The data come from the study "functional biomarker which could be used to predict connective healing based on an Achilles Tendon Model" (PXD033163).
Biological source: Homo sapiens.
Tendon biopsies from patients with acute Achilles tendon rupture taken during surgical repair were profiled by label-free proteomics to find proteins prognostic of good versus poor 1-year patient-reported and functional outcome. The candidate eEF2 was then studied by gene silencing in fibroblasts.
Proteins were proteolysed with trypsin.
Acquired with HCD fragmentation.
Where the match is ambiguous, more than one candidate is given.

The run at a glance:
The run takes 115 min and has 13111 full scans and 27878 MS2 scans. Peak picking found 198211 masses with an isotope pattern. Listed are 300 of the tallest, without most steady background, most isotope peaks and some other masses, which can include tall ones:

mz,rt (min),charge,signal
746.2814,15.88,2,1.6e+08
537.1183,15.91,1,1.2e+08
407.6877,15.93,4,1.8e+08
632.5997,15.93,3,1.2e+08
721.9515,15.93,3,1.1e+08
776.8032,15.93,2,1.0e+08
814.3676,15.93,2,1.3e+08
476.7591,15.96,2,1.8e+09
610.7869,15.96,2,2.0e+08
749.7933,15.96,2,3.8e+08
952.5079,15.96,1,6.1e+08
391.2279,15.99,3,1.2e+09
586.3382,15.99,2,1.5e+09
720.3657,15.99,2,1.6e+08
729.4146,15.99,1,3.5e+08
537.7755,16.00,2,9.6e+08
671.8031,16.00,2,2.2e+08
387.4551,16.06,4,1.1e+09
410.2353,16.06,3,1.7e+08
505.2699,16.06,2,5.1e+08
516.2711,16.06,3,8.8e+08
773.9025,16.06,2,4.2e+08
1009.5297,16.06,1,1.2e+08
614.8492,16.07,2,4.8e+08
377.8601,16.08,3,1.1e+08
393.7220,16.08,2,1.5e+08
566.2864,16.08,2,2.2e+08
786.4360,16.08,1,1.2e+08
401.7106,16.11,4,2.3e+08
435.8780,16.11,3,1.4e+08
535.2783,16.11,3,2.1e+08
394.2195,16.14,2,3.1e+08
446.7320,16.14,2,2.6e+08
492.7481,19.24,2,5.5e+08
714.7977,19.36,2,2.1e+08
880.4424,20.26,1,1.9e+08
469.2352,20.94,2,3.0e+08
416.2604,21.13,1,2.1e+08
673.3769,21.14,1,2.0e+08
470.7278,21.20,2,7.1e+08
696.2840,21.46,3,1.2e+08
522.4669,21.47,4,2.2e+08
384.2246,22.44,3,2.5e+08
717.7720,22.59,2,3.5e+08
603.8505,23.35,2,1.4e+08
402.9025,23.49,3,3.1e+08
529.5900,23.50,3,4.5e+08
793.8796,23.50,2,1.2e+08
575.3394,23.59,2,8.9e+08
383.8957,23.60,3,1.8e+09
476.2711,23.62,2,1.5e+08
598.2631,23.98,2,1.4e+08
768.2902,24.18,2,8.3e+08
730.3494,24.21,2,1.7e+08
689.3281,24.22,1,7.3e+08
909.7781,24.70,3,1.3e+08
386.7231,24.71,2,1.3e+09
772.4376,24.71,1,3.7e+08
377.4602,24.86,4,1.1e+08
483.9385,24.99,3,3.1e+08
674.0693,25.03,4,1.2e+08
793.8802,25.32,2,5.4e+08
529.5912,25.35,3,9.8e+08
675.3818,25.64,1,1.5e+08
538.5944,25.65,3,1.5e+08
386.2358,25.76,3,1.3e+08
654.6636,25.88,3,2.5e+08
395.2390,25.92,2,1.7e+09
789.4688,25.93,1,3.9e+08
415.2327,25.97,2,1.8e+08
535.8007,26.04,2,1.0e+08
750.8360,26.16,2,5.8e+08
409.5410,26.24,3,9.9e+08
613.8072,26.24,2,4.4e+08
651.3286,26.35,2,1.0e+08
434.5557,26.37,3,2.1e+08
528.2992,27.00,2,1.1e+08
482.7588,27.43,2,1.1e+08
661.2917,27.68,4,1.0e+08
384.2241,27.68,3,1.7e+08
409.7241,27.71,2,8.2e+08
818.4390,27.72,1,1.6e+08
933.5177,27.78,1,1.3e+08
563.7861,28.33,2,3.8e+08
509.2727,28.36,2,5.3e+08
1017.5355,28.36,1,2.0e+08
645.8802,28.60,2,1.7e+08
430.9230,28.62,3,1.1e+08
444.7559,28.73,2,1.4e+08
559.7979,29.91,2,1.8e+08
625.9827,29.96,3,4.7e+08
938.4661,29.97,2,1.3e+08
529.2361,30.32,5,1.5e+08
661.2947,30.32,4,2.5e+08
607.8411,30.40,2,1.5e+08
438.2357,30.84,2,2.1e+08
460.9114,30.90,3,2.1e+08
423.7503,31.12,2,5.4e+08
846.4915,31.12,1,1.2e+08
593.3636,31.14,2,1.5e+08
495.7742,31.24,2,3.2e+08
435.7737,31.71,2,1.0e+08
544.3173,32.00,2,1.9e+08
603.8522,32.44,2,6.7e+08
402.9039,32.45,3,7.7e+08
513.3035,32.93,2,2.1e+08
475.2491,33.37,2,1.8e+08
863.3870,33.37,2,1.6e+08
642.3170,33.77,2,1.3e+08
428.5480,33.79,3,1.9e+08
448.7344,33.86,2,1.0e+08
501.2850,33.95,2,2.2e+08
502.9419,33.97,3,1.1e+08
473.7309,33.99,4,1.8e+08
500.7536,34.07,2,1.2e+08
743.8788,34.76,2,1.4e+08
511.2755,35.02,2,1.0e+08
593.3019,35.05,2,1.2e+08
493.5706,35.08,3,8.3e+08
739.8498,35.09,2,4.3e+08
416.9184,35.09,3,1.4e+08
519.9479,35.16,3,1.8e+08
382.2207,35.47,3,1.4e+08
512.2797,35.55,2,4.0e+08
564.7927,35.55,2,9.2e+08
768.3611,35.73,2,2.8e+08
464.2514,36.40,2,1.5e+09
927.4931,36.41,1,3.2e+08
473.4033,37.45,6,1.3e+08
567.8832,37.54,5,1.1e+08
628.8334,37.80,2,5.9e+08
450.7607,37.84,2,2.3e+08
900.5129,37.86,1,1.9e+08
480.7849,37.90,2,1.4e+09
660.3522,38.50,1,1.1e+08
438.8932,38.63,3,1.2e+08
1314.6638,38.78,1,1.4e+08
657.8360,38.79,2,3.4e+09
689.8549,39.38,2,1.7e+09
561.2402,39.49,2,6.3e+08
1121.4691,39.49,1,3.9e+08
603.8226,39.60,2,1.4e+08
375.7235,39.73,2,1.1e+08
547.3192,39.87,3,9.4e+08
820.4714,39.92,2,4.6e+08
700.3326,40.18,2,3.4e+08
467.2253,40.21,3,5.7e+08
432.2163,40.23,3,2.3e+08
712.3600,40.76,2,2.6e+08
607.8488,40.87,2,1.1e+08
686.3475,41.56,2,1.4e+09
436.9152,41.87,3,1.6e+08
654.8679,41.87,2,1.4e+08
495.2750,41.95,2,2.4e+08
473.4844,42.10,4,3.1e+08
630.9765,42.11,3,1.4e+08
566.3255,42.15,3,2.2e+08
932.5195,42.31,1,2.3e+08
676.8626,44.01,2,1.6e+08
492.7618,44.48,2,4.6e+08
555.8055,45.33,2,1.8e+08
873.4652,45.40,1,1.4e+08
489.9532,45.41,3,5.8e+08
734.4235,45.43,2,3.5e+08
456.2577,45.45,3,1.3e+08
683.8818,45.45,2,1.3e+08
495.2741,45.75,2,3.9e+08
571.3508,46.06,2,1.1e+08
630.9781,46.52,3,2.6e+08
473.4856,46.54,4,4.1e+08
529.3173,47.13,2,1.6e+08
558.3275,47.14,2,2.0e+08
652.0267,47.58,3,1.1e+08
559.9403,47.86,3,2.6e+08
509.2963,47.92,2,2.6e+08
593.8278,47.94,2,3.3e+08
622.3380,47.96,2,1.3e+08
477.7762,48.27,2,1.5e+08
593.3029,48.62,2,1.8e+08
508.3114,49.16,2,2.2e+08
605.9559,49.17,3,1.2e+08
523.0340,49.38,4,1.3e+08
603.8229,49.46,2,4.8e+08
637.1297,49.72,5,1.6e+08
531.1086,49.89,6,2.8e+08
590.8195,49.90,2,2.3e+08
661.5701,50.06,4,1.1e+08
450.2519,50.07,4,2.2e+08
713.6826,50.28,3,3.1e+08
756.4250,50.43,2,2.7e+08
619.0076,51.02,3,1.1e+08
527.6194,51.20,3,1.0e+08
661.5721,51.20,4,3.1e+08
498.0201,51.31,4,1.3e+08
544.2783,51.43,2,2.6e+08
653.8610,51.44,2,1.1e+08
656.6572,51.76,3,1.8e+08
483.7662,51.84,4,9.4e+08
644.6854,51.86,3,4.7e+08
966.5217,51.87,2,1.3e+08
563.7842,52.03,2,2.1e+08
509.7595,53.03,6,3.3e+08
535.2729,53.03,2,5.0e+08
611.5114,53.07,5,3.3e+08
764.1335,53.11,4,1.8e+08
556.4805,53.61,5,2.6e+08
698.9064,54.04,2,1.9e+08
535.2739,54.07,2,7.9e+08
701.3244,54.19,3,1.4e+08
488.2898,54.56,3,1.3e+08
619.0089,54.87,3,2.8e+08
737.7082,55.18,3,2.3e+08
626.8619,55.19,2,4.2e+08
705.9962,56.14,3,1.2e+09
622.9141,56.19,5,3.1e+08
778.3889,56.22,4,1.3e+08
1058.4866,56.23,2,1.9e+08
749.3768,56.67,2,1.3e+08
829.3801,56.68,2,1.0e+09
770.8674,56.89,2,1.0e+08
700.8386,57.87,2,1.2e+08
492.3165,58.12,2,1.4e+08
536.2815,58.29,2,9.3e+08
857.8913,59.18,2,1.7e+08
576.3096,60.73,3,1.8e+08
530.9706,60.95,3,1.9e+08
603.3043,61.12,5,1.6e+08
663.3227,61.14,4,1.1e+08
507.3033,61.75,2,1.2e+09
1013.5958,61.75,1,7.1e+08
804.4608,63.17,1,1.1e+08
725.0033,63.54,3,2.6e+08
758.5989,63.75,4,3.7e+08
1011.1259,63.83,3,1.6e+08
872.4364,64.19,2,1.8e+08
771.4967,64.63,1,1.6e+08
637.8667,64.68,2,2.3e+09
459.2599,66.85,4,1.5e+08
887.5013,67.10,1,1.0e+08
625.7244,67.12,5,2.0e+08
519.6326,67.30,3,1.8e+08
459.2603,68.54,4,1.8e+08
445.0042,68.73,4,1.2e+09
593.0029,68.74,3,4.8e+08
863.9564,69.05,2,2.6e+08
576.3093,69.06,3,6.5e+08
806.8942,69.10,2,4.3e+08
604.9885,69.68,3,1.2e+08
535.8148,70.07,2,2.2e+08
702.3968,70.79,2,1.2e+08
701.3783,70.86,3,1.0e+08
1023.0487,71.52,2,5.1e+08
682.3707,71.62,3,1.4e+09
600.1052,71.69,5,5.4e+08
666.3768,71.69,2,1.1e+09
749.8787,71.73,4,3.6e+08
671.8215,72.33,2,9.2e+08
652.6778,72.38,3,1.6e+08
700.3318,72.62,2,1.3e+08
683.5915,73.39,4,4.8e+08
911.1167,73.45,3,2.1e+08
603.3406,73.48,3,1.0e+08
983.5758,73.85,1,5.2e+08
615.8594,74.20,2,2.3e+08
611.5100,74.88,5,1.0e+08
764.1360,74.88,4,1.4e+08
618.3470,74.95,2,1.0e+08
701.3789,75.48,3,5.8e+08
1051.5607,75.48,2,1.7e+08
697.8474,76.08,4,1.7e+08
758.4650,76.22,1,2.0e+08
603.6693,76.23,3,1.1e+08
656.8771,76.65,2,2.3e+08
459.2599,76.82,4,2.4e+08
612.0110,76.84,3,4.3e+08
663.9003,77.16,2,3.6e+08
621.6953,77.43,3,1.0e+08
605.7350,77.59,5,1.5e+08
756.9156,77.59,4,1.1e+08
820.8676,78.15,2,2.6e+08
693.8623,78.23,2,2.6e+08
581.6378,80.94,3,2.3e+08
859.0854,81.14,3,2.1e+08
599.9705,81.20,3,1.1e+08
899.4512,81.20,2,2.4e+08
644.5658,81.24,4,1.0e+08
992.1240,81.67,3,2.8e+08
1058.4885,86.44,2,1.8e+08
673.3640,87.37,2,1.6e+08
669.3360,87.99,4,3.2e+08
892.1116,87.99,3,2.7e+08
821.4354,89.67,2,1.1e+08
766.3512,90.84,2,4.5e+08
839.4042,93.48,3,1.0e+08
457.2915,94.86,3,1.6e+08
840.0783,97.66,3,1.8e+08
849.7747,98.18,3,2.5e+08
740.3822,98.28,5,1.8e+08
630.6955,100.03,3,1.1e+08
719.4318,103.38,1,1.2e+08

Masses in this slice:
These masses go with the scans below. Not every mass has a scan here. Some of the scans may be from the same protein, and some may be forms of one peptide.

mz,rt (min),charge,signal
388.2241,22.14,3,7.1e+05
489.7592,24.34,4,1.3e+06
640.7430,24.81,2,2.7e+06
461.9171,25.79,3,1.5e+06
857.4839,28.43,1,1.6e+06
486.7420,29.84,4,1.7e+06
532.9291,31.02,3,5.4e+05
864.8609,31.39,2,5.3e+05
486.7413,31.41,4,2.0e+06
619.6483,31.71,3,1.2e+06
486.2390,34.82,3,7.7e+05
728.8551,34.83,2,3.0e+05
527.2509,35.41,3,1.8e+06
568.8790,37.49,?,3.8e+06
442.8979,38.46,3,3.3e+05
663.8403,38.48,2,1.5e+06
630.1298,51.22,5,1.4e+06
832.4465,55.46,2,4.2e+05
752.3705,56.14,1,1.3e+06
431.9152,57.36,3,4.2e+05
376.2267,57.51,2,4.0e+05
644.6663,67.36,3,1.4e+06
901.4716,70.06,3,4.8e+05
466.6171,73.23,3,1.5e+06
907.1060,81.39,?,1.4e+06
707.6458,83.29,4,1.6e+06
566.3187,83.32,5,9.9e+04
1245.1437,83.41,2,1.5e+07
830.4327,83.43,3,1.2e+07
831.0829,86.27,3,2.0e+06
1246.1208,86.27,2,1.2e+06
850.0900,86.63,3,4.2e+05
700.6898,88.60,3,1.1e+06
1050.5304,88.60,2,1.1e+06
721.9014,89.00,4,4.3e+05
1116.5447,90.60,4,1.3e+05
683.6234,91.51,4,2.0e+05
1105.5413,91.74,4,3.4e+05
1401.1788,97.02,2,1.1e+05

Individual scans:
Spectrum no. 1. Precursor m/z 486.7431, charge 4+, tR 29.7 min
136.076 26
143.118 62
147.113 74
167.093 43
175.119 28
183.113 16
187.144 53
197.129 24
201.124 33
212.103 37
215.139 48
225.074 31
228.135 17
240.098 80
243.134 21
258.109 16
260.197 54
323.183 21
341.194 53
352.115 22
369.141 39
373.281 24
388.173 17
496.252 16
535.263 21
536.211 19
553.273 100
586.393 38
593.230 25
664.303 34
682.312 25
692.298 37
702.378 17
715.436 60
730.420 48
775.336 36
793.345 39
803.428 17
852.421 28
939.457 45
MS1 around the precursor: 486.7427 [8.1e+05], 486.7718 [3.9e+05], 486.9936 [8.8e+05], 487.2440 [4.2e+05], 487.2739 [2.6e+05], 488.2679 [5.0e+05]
Assignments: 147.113 y1, 341.194 y2, 553.273 y4, 682.312 y5, 852.421 y7, 939.457 y8, 197.129 b2, 692.298 b7, 323.183 y2-H2O, 535.263 y4-H2O, 664.303 y5-H2O, 536.211 int. EPDH[+57.0215], 593.230 int. PGHEDG
Potential peptides:
1) VPGHEDGVTISGLEPDH[+57.0215]K, outside chance, 35%
Source protein: Tenascin-X (TNXB, P22105), if the peptide is right

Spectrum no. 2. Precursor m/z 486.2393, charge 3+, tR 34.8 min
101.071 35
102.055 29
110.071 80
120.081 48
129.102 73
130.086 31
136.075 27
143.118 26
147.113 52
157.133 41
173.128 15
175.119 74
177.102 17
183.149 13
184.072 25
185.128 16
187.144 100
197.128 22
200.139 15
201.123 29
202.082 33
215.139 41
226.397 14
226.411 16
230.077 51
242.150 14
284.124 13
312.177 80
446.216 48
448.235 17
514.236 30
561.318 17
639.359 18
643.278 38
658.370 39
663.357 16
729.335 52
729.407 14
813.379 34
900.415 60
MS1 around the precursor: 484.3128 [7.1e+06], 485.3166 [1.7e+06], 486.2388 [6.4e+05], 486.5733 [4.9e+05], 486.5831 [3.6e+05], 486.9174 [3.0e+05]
Assignments: 175.119 y1, 312.177 y2, 514.236 y4, 643.278 y5, 813.379 y7, 900.415 y8, 230.077 b2, 202.082 a2, 102.055 imm E, 110.071 imm H
Potential peptides:
1) NDITLSGLESDHR, secure, 99%
Source protein: Tenascin-X (TNXB, P22105)

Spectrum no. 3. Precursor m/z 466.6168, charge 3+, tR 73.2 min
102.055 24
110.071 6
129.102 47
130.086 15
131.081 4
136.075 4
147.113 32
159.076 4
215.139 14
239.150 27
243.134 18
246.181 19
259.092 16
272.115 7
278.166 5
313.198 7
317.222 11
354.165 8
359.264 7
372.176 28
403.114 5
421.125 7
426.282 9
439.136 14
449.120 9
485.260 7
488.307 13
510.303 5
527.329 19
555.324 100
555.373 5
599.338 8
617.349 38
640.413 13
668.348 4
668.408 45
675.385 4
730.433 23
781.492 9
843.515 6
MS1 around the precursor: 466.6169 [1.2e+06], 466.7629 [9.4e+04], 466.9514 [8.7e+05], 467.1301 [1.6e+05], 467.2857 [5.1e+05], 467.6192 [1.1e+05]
Assignments: 147.113 y1, 246.181 y2, 359.264 y3, 488.307 y4, 617.349 y5, 730.433 y6, 843.515 y7, 313.198 b2, 426.282 b3, 555.324 b4, 278.166 b4++, 668.408 b5, 781.492 b6, 130.086 y1-NH3, 599.338 y5-H2O, 129.102 a1, 527.329 a4, 640.413 a5, 215.139 int. LE-CO, 243.134 int. LE, 259.092 int. EE, 354.165 int. LEE-H2O, 372.176 int. LEE, 485.260 int. EILE, 102.055 imm E
Potential peptides:
1) [+57.0215]-VRLEILEELVK, favoured, 70%
Source protein: Tenascin-X (TNXB, P22105), if the peptide is right

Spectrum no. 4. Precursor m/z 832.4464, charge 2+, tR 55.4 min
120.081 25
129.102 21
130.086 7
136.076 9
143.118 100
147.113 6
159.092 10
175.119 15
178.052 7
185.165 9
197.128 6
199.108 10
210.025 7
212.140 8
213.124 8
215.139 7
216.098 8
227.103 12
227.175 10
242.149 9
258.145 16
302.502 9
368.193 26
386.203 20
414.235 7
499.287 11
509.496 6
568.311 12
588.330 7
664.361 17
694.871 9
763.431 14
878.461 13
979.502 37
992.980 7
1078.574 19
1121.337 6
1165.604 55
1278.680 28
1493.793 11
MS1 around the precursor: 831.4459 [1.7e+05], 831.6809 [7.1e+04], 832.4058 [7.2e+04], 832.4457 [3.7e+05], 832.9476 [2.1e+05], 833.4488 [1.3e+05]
Assignments: 175.119 y1, 664.361 y6, 763.431 y7, 878.461 y8, 979.502 y9, 1078.574 y10, 1165.604 y11, 1278.680 y12, 258.145 b2, 386.203 b3, 499.287 b4, 694.871 y13-H2O++, 368.193 b3-H2O, 568.311 b5-H2O, 143.118 a1, 216.098 int. SQ, 242.149 int. QL
Potential peptides:
1) [+57.0215]-LSQLSVTDVTTSSLR, favoured, 70%
Source protein: Tenascin-X (TNXB, P22105) (or a close relative), if the peptide is right

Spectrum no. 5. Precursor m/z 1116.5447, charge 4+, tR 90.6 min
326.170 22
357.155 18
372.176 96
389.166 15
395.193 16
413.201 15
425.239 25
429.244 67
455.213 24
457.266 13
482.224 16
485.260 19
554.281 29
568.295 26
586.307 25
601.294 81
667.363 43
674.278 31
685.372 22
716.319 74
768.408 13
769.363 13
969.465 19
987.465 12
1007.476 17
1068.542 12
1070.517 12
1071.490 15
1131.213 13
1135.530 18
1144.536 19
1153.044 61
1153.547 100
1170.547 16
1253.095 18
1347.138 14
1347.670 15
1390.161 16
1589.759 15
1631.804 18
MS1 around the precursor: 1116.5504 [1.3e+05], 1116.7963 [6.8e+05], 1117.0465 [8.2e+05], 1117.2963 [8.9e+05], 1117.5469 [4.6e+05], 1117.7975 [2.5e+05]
Assignments: 429.244 y4, 601.294 y6, 716.319 y7, 1007.476 y9, 1135.530 y10, 1347.670 y12, 1631.804 y14, 1153.044 y20++, 1253.095 y22++, 1589.759 y28++, 372.176 b3, 485.260 b4, 586.307 b5, 685.372 b6, 1144.536 y20-NH3++, 568.295 b5-H2O, 667.363 b6-H2O, 768.408 b7-H2O, 457.266 a4, 326.170 int. VPE, 389.166 int. TDAT, 413.201 int. PDSL, 674.278 int. PEGQFD, 1153.547 y20++ isotope
Potential peptides:
1) LEELTVTDATPDSLSLSWTVPEGQFDHFLVQYKN[+0.9840]GDGQPK, probable, 90%
Source protein: Tenascin-X (TNXB, P22105)

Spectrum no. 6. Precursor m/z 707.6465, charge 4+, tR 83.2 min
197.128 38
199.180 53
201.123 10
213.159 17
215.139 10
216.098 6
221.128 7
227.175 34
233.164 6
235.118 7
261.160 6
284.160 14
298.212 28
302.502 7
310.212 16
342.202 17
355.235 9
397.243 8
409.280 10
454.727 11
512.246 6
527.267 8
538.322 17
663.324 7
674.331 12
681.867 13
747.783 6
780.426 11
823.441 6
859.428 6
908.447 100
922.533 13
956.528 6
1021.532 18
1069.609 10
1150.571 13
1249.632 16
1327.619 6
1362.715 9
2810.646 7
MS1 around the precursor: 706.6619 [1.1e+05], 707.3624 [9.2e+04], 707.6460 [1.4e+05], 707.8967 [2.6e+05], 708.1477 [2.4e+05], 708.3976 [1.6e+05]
Assignments: 527.267 y5, 674.331 y6, 908.447 y8, 454.727 y8++, 1021.532 y9, 1150.571 y10, 1249.632 y11, 1362.715 y12, 681.867 y12++, 823.441 y15++, 227.175 b2, 298.212 b3, 922.533 b10, 1069.609 b11, 199.180 a2, 197.128 int. PV, 201.123 int. LS, 213.159 int. VI, 233.164 int. FL-CO, 235.118 int. PH, 261.160 int. FL, 284.160 int. SPV, 310.212 int. PVI, 342.202 int. IVE, 355.235 int. IALG, 397.243 int. LSPV, 409.280 int. PVIV, 538.322 int. PVIVE
Potential peptides:
1) IIALGPTGAQFLSPVIVEIPHFASHGR, probable, 90%
Source protein: Ankyrin-1 (ANK1, P16157)

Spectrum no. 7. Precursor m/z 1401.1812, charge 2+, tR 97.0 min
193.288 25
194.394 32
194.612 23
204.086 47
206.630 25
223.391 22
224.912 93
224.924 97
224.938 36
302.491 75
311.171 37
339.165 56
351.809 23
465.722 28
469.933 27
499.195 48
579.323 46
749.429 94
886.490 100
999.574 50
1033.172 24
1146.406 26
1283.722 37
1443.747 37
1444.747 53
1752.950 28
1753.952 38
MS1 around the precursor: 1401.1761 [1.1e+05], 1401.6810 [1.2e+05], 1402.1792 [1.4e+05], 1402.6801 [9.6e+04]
Assignments: 579.323 y5, 749.429 y7, 886.490 y8, 999.574 y9, 1283.722 y12, 1443.747 y13, 1752.950 y16, 339.165 b4, 499.195 b5, 311.171 a4, 1444.747 y13 isotope, 1753.952 y16 isotope
Potential peptides:
1) [-17.0265]-QAGVC[+57.0215]FGDSGSPLVC[+57.0215]NGLIHGIASFVR, probable, 90%
Source protein: Neutrophil elastase (ELANE, P08246)

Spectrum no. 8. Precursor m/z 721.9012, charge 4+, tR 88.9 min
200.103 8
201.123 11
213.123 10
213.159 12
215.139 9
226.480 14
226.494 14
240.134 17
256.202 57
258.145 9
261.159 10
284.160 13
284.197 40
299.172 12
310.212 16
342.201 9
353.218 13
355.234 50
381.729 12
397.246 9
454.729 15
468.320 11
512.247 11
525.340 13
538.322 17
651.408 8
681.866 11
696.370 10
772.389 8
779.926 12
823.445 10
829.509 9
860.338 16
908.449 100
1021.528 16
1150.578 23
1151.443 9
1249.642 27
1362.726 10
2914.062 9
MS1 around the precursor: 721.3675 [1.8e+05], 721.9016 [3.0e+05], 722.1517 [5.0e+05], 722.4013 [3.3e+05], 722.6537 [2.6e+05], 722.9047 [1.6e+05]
Assignments: 908.449 y8, 454.729 y8++, 1021.528 y9, 1150.578 y10, 1249.642 y11, 1362.726 y12, 681.866 y12++, 779.926 y14++, 823.445 y15++, 284.197 b2, 355.234 b3, 468.320 b4, 525.340 b5, 256.202 a2, 200.103 int. AQ, 201.123 int. LS, 213.159 int. VI, 261.159 int. FL, 284.160 int. SPV, 310.212 int. PVI, 342.201 int. IVE, 397.246 int. LSPV, 538.322 int. PVIVE, 651.408 int. PVIVEI
Potential peptides:
1) [+57.0215]-IIALGPTGAQFLSPVIVEIPHFASHGR, uncertain, 40%
Source protein: Ankyrin-1 (ANK1, P16157), if the peptide is right

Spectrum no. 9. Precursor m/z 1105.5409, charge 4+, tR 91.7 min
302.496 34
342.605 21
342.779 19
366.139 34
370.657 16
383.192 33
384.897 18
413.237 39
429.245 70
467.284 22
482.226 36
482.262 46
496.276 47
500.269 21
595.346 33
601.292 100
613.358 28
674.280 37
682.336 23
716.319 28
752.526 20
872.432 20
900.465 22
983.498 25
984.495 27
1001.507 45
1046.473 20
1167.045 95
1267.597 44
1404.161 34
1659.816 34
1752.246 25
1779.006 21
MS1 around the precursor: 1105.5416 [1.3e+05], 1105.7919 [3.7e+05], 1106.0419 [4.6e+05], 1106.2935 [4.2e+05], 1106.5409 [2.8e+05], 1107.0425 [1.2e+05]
Assignments: 429.245 y4, 601.292 y6, 716.319 y7, 1659.816 y14, 1167.045 y20++, 413.237 b4, 613.358 b6, 900.465 b9, 1001.507 b10, 496.276 b5-H2O, 595.346 b6-H2O, 983.498 b10-H2O, 383.192 int. VPEG, 674.280 int. PEGQFD, 984.495 b10-H2O isotope
Potential peptides:
1) LGELTVTDATPDSLSLSWTVPEGQFDHFLVQYRN[+0.9840]GDGQPK, probable, 85%
Source protein: Tenascin-X (TNXB, P22105)

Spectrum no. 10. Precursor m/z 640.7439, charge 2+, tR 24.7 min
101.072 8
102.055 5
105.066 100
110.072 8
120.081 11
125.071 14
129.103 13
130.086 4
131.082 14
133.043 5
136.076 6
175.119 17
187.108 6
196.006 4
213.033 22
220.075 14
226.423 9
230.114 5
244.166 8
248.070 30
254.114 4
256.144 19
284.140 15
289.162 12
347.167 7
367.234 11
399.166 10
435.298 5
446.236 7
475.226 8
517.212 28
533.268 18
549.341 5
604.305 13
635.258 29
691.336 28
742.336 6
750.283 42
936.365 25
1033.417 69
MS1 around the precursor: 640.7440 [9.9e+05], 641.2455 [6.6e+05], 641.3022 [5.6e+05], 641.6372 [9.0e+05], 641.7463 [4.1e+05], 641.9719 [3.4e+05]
Assignments: 175.119 y1, 289.162 y3, 475.226 y5, 635.258 y6, 750.283 y7, 936.365 y8, 1033.417 y9, 517.212 y9++, 248.070 b2, 220.075 a2, 256.144 int. PW-CO, 284.140 int. PW, 399.166 int. PWD, 102.055 imm E, 133.043 imm C(cam)
Potential peptides:
1) SC[+57.0215]PWDC[+57.0215]GEGGR, secure, 99%
Source protein: Tenascin-X (TNXB, P22105)

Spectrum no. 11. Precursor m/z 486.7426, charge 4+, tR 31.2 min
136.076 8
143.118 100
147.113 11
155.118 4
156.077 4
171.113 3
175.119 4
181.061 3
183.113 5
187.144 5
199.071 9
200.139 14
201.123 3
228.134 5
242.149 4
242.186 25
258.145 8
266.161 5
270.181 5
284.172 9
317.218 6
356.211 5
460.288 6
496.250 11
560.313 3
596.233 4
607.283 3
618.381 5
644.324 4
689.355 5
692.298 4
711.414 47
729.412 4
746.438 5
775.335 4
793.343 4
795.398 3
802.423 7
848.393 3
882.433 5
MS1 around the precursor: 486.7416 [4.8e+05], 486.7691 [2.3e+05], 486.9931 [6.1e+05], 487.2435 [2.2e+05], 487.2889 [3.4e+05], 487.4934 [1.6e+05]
Assignments: 147.113 y1, 284.172 y2, 496.250 y4, 795.398 y7, 882.433 y8, 692.298 b6, 848.393 b8, 266.161 y2-H2O, 607.283 y5-H2O
Potential peptides:
1) [+57.0215]-VPGHEDGVTISGLEPDHK, outside chance, 25%
2) VPGH[+57.0215]EDGVTISGLEPDHK, outside chance, 10%
The site of the modification is ambiguous.
Source protein: Tenascin-X (TNXB, P22105), if the peptide is right

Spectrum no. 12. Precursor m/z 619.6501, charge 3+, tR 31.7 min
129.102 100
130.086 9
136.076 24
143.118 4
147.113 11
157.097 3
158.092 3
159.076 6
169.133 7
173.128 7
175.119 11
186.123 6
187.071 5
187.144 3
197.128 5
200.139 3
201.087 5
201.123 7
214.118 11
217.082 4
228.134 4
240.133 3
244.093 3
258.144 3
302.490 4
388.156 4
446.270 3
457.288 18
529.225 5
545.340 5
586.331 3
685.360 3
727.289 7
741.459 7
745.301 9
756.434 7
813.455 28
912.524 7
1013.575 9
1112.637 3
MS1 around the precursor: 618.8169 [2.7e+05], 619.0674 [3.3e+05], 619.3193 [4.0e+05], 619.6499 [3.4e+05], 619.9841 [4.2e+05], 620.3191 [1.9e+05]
Assignments: 147.113 y1, 457.288 y4, 586.331 y5, 756.434 y7, 813.455 y8, 912.524 y9, 1013.575 y10, 1112.637 y11, 157.097 b1, 214.118 b2, 529.225 b5, 745.301 b7, 130.086 y1-NH3, 727.289 b7-H2O, 129.102 a1, 186.123 a2, 159.076 int. GE-CO, 173.128 int. VT-CO, 187.071 int. GE, 201.123 int. VT, 217.082 int. ES, 228.134 int. GGL, 240.133 int. TVG-H2O, 244.093 int. GGE, 258.144 int. TVG
Potential peptides:
1) [+57.0215]-VGGEESEVTVGGLEPGRK, favoured, 65%
Source protein: Tenascin-X (TNXB, P22105), if the peptide is right

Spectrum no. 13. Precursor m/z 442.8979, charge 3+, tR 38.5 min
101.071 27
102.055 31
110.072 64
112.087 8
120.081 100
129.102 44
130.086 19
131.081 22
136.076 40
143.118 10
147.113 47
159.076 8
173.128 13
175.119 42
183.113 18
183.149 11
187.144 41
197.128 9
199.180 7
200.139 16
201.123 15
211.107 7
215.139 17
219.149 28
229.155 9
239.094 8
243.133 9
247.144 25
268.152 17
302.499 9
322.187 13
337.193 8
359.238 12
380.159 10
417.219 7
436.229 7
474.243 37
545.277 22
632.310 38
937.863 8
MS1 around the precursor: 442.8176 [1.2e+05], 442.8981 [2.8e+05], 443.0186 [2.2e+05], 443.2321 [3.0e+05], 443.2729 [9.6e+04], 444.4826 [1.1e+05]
Assignments: 175.119 y1, 417.219 y3, 474.243 y4, 545.277 y5, 632.310 y6, 247.144 b2, 219.149 a2, 101.071 imm Q, 112.087 imm R-NH3, 120.081 imm F, 136.076 imm Y
Potential peptides:
1) FVVSYVSAGNQR, secure, 99%
Source protein: Tenascin-X (TNXB, P22105)

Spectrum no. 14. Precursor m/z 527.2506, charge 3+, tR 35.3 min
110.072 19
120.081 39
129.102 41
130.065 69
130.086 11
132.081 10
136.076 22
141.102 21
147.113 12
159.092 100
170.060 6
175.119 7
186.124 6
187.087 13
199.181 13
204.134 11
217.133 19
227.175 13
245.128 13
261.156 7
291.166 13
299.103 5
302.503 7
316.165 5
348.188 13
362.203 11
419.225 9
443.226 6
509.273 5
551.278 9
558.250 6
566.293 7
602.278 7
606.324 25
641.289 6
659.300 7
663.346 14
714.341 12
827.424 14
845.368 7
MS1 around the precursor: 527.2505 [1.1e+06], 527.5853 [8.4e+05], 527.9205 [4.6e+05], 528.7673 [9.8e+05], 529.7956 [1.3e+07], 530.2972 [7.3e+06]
Assignments: 147.113 y1, 204.134 y2, 291.166 y3, 362.203 y4, 509.273 y5, 606.324 y6, 186.124 b1, 443.226 b4, 558.250 b5, 659.300 b6, 129.102 y1-H2O, 130.086 y1-NH3, 120.081 b2-H2O++, 641.289 b6-H2O, 217.133 int. PF-CO, 245.128 int. PF, 316.165 int. PFA, 159.092 imm W
Potential peptides:
1) [+57.0215]-KAADDTWEPFASGK, uncertain, 60%
2) K[+57.0215]AADDTWEPFASGK, outside chance, 10%
3) KAAD[+57.0215]DTWEPFASGK, outside chance, 10%
The site of the modification is ambiguous.
Source protein: Transthyretin (TTR, P02766), if the peptide is right

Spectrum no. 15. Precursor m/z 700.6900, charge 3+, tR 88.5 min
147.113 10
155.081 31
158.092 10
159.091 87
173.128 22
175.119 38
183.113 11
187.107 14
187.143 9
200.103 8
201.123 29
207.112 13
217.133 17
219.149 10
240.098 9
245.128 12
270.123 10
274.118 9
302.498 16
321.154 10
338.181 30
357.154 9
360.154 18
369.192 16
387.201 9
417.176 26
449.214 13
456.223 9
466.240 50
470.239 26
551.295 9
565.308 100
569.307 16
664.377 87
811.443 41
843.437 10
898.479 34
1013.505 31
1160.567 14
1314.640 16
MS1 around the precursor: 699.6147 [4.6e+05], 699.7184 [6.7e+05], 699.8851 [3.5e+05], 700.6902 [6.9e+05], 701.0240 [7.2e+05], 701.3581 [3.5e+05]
Assignments: 175.119 y1, 338.181 y2, 466.240 y3, 565.308 y4, 664.377 y5, 811.443 y6, 898.479 y7, 1013.505 y8, 1160.567 y9, 1314.640 y11, 201.123 b2, 387.201 b3, 843.437 b8, 158.092 y1-NH3, 321.154 y2-NH3, 449.214 y3-NH3, 183.113 b2-H2O, 369.192 b3-H2O, 470.239 b4-H2O, 569.307 b5-H2O, 173.128 a2, 155.081 int. GP, 200.103 int. AQ, 217.133 int. PF-CO, 245.128 int. PF, 274.118 int. SW, 360.154 int. PFD, 417.176 int. GPFD, 159.091 imm W
Potential peptides:
1) LSWTVAQGPFDSFVVQYR, secure, 99%
Source protein: Tenascin-X (TNXB, P22105)

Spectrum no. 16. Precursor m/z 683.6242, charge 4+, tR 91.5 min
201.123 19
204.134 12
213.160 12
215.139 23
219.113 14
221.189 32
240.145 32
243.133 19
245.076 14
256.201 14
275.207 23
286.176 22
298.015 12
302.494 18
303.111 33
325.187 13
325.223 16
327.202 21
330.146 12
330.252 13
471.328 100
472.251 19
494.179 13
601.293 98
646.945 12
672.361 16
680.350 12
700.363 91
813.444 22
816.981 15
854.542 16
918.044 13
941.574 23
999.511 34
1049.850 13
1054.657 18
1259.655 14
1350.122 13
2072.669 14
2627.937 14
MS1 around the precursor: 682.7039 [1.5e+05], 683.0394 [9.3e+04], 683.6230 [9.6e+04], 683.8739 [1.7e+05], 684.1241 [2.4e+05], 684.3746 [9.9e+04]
Assignments: 275.207 y2, 471.328 y4, 854.542 y8, 941.574 y9, 1054.657 y10, 472.251 b4, 601.293 b5, 700.363 b6, 813.444 b7, 999.511 b9, 672.361 a6, 201.123 int. SL, 213.160 int. VL, 215.139 int. IE-CO, 219.113 int. FA, 243.133 int. IE, 325.223 int. PVK, 327.202 int. NLV
Potential peptides:
1) SRDIEVLEGMSLFAELSGNLVPVKK, probable, 90%
Source protein: Ankyrin-1 (ANK1, P16157)

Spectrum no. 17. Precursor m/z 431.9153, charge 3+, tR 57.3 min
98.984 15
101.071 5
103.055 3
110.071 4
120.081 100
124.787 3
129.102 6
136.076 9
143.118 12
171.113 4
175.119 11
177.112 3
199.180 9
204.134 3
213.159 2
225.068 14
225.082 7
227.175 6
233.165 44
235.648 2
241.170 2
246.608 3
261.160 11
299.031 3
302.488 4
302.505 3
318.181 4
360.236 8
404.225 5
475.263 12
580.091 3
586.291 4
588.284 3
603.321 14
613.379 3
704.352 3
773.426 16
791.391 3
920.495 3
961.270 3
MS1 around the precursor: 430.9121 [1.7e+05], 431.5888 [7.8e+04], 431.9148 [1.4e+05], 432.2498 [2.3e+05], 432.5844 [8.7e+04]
Assignments: 175.119 y1, 360.236 y3, 475.263 y4, 603.321 y5, 773.426 y7, 920.495 y8, 261.160 b2, 586.291 y5-NH3, 233.165 a2, 143.118 int. GI-CO, 171.113 int. GI, 199.180 int. LL-CO, 227.175 int. LL, 318.181 int. LFG, 101.071 imm Q, 120.081 imm F
Potential peptides:
1) FLLFGIQDGKR, secure, 99%
Source protein: Tenascin-X (TNXB, P22105)

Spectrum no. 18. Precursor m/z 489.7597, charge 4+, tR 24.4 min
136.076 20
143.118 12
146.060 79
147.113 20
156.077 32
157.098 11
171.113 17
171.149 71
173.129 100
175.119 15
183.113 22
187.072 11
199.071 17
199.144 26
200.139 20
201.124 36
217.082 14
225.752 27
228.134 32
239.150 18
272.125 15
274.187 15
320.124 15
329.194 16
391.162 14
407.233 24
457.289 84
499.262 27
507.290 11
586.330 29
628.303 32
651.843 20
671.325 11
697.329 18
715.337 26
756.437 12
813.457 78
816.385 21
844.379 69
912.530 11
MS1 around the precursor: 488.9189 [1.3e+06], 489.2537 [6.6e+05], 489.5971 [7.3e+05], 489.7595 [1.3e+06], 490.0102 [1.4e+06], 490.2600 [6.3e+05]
Assignments: 147.113 y1, 457.289 y4, 586.330 y5, 756.437 y7, 813.457 y8, 407.233 y8++, 912.530 y9, 507.290 y10++, 157.098 b1, 499.262 b4, 628.303 b5, 715.337 b6, 844.379 b7, 697.329 b6-H2O, 816.385 a7, 228.134 int. GGL
Potential peptides:
1) [+57.0215]-VRGEESEVTVGGLEPGRK, favoured, 80%
Source protein: Tenascin-X (TNXB, P22105), if the peptide is right

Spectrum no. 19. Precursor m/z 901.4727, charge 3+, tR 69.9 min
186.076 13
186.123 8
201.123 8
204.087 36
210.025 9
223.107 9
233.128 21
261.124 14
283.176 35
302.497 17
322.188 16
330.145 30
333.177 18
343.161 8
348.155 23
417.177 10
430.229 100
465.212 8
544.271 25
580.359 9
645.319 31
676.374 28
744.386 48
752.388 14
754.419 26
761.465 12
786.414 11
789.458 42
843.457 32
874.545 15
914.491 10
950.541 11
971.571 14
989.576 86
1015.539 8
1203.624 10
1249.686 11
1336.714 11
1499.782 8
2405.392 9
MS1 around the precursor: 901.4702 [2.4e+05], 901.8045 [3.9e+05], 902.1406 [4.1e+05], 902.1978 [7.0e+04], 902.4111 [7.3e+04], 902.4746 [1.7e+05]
Assignments: 333.177 y2, 430.229 y3, 544.271 y4, 645.319 y5, 744.386 y6, 843.457 y7, 914.491 y8, 1015.539 y9, 1203.624 y11, 676.374 b6, 789.458 b7, 989.576 b9, 1249.686 b11, 1336.714 b12, 1499.782 b13, 971.571 b9-H2O, 761.465 a7, 201.123 int. LS, 233.128 int. PY-CO, 261.124 int. PY, 283.176 int. PK[+57.0215], 330.145 int. SPY-H2O, 348.155 int. SPY
Potential peptides:
1) RYTIAALLSPYSYSTTAVVTNPK[+57.0215]E, uncertain, 50%
2) RYTIAALLSPYSYSTTAVVTNPKE[+57.0215], outside chance, 20%
The site of the modification is ambiguous.
Source protein: Transthyretin (TTR, P02766), if the peptide is right

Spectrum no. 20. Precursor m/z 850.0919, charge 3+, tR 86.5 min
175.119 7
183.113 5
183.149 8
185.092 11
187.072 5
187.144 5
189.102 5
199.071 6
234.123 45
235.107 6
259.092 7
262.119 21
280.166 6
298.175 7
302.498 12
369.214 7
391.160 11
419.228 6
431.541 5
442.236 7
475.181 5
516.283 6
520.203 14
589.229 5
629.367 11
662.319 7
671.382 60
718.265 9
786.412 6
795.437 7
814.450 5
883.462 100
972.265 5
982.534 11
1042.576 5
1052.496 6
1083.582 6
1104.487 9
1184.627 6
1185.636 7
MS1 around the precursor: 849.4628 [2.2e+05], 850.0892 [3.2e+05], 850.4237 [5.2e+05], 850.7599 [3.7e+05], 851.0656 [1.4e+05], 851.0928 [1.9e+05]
Assignments: 175.119 y1, 671.382 y6, 786.412 y7, 883.462 y8, 442.236 y8++, 982.534 y9, 1083.582 y10, 1184.627 y11, 262.119 b2, 391.160 b3, 520.203 b4, 1104.487 b10, 589.229 b5-H2O, 718.265 b6-H2O, 234.123 a2, 259.092 int. EE, 280.166 int. TVP-H2O, 298.175 int. TVP, 369.214 int. PLTG, 419.228 int. LTGF, 516.283 int. PLTGF, 629.367 int. PLTGFL, 1185.636 y11 isotope
Potential peptides:
1) [+57.0215]-GFEESEPLTGFLTTVPDGPTQLR, favoured, 75%
Source protein: Tenascin-X (TNXB, P22105), if the peptide is right

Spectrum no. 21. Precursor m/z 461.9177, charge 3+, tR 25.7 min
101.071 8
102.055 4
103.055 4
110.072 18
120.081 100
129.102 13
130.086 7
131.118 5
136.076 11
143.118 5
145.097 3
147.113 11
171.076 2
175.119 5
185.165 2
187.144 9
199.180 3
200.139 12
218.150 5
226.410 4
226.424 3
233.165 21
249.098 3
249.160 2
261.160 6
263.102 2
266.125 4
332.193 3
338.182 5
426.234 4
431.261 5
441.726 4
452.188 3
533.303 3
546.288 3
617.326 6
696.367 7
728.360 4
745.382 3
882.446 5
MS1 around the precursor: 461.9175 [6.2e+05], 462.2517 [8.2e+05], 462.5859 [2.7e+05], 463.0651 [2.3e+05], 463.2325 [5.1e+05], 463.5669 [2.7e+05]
Assignments: 147.113 y1, 218.150 y2, 332.193 y3, 431.261 y4, 546.288 y5, 617.326 y6, 745.382 y7, 882.446 y8, 441.726 y8++, 261.160 b2, 129.102 y1-H2O, 130.086 y1-NH3, 200.139 y2-H2O, 728.360 y7-NH3, 233.165 a2, 266.125 int. QH, 452.188 int. HQAD, 101.071 imm Q, 110.072 imm H, 120.081 imm F
Potential peptides:
1) FLLQHQADVNAK, secure, 99%
Source protein: Ankyrin-1 (ANK1, P16157)

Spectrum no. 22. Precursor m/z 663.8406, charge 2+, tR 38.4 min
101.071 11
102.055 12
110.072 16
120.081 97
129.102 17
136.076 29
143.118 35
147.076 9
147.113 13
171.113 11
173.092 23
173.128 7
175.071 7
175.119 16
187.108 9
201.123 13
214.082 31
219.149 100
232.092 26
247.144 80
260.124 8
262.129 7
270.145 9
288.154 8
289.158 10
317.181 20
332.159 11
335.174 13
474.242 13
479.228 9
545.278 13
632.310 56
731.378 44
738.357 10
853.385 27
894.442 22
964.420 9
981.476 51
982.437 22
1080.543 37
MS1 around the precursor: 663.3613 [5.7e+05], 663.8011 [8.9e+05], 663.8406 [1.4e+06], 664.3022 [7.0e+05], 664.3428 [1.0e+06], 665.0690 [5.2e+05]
Same neutral mass as scan 13, in a different charge state and at about the same time. Recurring here: scan 13's b2, y1, y4, y5 and y6.
Assignments: 175.119 y1, 474.242 y4, 545.278 y5, 632.310 y6, 731.378 y7, 894.442 y8, 981.476 y9, 1080.543 y10, 247.144 b2, 219.149 a2, 187.108 int. VS, 101.071 imm Q, 120.081 imm F, 136.076 imm Y
Potential peptides:
1) FVVSYVSAGNQR, secure, 99%
Source protein: Tenascin-X (TNXB, P22105)

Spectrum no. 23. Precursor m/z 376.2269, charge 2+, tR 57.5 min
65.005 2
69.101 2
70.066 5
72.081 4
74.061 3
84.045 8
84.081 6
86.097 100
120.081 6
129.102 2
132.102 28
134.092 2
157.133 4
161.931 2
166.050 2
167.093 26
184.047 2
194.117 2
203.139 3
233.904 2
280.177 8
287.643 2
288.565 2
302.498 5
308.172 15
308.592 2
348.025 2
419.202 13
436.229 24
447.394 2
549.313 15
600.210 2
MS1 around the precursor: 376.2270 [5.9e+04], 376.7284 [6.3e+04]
Assignments: 132.102 y1, 203.139 y2, 308.172 b3, 549.313 b5, 280.177 a3, 84.045 imm Q-NH3, 86.097 imm L/I
Potential peptides:
1) GLHLQAL, favoured, 75%
Source protein: Protein Z-dependent protease inhibitor (SERPINA10, Q9UK55), if the peptide is right

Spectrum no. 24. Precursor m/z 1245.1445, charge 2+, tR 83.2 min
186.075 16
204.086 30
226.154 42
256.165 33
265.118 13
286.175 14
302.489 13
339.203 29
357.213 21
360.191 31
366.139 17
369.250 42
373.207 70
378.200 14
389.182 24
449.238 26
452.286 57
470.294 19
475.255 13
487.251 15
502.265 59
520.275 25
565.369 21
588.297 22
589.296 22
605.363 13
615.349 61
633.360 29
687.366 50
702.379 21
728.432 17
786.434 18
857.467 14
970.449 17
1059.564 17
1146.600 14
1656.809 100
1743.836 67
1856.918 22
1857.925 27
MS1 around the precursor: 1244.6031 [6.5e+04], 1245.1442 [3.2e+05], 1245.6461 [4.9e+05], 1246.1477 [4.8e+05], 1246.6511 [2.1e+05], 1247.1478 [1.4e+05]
Assignments: 373.207 y3, 487.251 y4, 588.297 y5, 687.366 y6, 786.434 y7, 857.467 y8, 1059.564 y10, 1146.600 y11, 1656.809 y15, 1743.836 y16, 1856.918 y17, 265.118 b2, 378.200 b3, 449.238 b4, 520.275 b5, 633.360 b6, 360.191 b3-H2O, 502.265 b5-H2O, 615.349 b6-H2O, 728.432 b7-H2O, 605.363 a6, 226.154 int. PK, 256.165 int. IAA, 286.175 int. TIA, 357.213 int. TIAA, 369.250 int. IAAL, 1857.925 y17 isotope
Potential peptides:
1) YTIAALLSPYSYSTTAVVTNPKE, secure, 99%
Source protein: Transthyretin (TTR, P02766)

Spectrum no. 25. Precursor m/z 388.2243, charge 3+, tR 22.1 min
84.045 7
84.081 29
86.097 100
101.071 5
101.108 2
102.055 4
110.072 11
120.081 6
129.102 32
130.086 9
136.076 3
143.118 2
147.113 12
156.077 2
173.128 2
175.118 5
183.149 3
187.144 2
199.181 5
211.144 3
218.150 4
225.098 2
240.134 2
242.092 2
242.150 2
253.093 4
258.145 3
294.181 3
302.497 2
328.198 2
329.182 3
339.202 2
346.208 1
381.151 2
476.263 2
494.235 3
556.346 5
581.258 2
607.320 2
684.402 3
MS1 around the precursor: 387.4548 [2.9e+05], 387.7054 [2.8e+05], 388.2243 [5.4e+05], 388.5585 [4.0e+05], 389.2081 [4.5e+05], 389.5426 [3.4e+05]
Assignments: 147.113 y1, 218.150 y2, 346.208 y3, 556.346 y5, 684.402 y7, 240.134 b4++, 607.320 b6, 129.102 y1-H2O, 130.086 y1-NH3, 328.198 y3-H2O, 329.182 y3-NH3, 199.181 a2, 183.149 int. PI-CO, 211.144 int. PI, 225.098 int. DH-CO, 242.150 int. IQ, 253.093 int. DH, 339.202 int. PIQ, 381.151 int. DHGA, 84.045 imm Q-NH3, 84.081 imm K-NH3, 86.097 imm L/I, 101.071 imm Q, 101.108 imm K, 110.072 imm H
Potential peptides:
1) LLDHGAPIQAK, secure, 99%
Source protein: Ankyrin-1 (ANK1, P16157)

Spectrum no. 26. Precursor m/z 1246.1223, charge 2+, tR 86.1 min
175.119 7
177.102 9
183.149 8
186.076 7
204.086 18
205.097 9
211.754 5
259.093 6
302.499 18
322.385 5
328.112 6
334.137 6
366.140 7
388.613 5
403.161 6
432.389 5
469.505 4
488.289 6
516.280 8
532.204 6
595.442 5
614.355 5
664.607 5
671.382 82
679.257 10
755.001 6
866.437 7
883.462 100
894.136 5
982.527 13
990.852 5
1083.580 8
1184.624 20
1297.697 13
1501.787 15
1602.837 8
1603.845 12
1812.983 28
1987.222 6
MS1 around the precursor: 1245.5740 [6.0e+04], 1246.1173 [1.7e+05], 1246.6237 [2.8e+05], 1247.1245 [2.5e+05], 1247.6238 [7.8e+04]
Assignments: 175.119 y1, 614.355 y5, 671.382 y6, 883.462 y8, 982.527 y9, 1083.580 y10, 1184.624 y11, 1297.697 y12, 1501.787 y14, 1602.837 y15, 1812.983 y17, 205.097 b2, 334.137 b3, 679.257 b6, 866.437 y8-NH3, 532.204 b5-H2O, 177.102 a2, 259.093 int. EE, 516.280 int. PLTGF, 1603.845 y15 isotope
Potential peptides:
1) GFEESEPLTGFLTTVPDGPTQLR, secure, 99%
Source protein: Tenascin-X (TNXB, P22105)

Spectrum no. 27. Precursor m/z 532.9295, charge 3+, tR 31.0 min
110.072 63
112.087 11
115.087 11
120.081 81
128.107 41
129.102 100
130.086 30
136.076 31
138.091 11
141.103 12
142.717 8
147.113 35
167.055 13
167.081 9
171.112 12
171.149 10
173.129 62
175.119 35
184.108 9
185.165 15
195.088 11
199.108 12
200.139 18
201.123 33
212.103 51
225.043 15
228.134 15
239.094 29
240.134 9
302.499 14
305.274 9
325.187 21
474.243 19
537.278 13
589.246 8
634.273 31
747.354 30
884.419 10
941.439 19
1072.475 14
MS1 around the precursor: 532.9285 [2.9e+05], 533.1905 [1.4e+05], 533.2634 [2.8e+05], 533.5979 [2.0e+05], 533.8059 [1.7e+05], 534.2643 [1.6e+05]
Assignments: 175.119 y1, 474.243 y4, 634.273 y5, 747.354 y6, 884.419 y7, 941.439 y8, 1072.475 y9, 201.123 b2, 173.129 a2, 325.187 int. PNL, 110.072 imm H, 112.087 imm R-NH3
Potential peptides:
1) VTPNLMGHLC[+57.0215]GNQR, secure, 99%
Source protein: Extracellular matrix protein 1 (ECM1, Q16610)

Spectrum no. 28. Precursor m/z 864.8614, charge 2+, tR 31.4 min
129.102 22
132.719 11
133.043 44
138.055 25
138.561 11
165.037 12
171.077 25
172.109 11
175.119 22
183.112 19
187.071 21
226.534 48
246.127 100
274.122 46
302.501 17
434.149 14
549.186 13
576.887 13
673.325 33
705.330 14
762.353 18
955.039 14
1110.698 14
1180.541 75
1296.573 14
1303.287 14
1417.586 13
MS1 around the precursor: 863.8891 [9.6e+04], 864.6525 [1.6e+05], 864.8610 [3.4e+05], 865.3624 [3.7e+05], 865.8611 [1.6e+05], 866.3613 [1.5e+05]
Assignments: 175.119 y1, 705.330 y6, 762.353 y7, 1180.541 y11, 274.122 b2, 434.149 b3, 549.186 b4, 133.043 a1, 246.127 a2
Potential peptides:
1) C[+57.0215]LC[+57.0215]DPGYTGPTC[+57.0215]ATR, probable, 90%
Source protein: Tenascin-X (TNXB, P22105)

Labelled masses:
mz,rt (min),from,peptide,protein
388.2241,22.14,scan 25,LLDHGAPIQAK,ANK1
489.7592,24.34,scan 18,[+57.0215]-VRGEESEVTVGGLEPGRK (uncertain),"TNXB, if the peptide is right"
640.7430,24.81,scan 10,SC[+57.0215]PWDC[+57.0215]GEGGR,TNXB
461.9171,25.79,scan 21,FLLQHQADVNAK,ANK1
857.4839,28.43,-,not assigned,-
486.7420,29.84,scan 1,VPGHEDGVTISGLEPDH[+57.0215]K (only a guess),"TNXB, if the peptide is right"
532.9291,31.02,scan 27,VTPNLMGHLC[+57.0215]GNQR,ECM1
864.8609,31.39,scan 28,C[+57.0215]LC[+57.0215]DPGYTGPTC[+57.0215]ATR,TNXB
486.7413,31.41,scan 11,[+57.0215]-VPGHEDGVTISGLEPDHK (only a guess),"TNXB, if the peptide is right"
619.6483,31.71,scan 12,[+57.0215]-VGGEESEVTVGGLEPGRK (uncertain),"TNXB, if the peptide is right"
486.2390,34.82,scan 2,NDITLSGLESDHR,TNXB
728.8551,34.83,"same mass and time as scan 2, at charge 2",NDITLSGLESDHR,TNXB
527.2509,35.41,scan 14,[+57.0215]-KAADDTWEPFASGK (uncertain),"TTR, if the peptide is right"
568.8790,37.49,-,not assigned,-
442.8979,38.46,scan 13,FVVSYVSAGNQR,TNXB
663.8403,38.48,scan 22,FVVSYVSAGNQR,TNXB
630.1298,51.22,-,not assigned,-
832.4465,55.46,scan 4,[+57.0215]-LSQLSVTDVTTSSLR (uncertain),"TNXB (or a close relative), if the peptide is right"
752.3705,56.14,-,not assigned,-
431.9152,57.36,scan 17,FLLFGIQDGKR,TNXB
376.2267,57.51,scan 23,GLHLQAL (uncertain),"SERPINA10, if the peptide is right"
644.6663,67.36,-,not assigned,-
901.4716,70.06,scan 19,RYTIAALLSPYSYSTTAVVTNPK[+57.0215]E (uncertain),"TTR, if the peptide is right"
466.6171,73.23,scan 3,[+57.0215]-VRLEILEELVK (uncertain),"TNXB, if the peptide is right"
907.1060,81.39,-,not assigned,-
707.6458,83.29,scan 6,IIALGPTGAQFLSPVIVEIPHFASHGR,ANK1
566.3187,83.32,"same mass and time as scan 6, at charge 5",IIALGPTGAQFLSPVIVEIPHFASHGR,ANK1
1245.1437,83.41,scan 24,YTIAALLSPYSYSTTAVVTNPKE,TTR
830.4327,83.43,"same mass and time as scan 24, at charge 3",YTIAALLSPYSYSTTAVVTNPKE,TTR
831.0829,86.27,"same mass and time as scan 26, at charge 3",GFEESEPLTGFLTTVPDGPTQLR,TNXB
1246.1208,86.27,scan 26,GFEESEPLTGFLTTVPDGPTQLR,TNXB
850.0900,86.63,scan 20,[+57.0215]-GFEESEPLTGFLTTVPDGPTQLR (uncertain),"TNXB, if the peptide is right"
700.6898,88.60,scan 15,LSWTVAQGPFDSFVVQYR,TNXB
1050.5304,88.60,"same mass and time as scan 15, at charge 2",LSWTVAQGPFDSFVVQYR,TNXB
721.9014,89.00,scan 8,[+57.0215]-IIALGPTGAQFLSPVIVEIPHFASHGR (only a guess),"ANK1, if the peptide is right"
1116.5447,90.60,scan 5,LEELTVTDATPDSLSLSWTVPEGQFDHFLVQYKN[+0.9840]GDGQPK,TNXB
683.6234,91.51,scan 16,SRDIEVLEGMSLFAELSGNLVPVKK,ANK1
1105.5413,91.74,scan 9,LGELTVTDATPDSLSLSWTVPEGQFDHFLVQYRN[+0.9840]GDGQPK,TNXB
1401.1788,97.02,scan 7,[-17.0265]-QAGVC[+57.0215]FGDSGSPLVC[+57.0215]NGLIHGIASFVR,ELANE

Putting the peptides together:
- Scans 2, 5, 9, 10, 13, 15, 17, 22, 26 and 28: 9 peptides of Tenascin-X (TNXB, P22105). These scans cover residues 341-351, 636-650, 870-881, 1643-1653, 1932-1944, 1990-2029, 2306-2345, 3467-3484 and 3830-3852 of its 4244 residues. Scans 1, 3, 4, 11, 12, 18 and 20 may belong here too.
- Scans 6, 16, 21 and 25: 4 peptides of Ankyrin-1 (ANK1, P16157). These scans cover residues 291-301, 719-730, 975-1001 and 1282-1306 of its 1881 residues. Scan 8 may belong here too.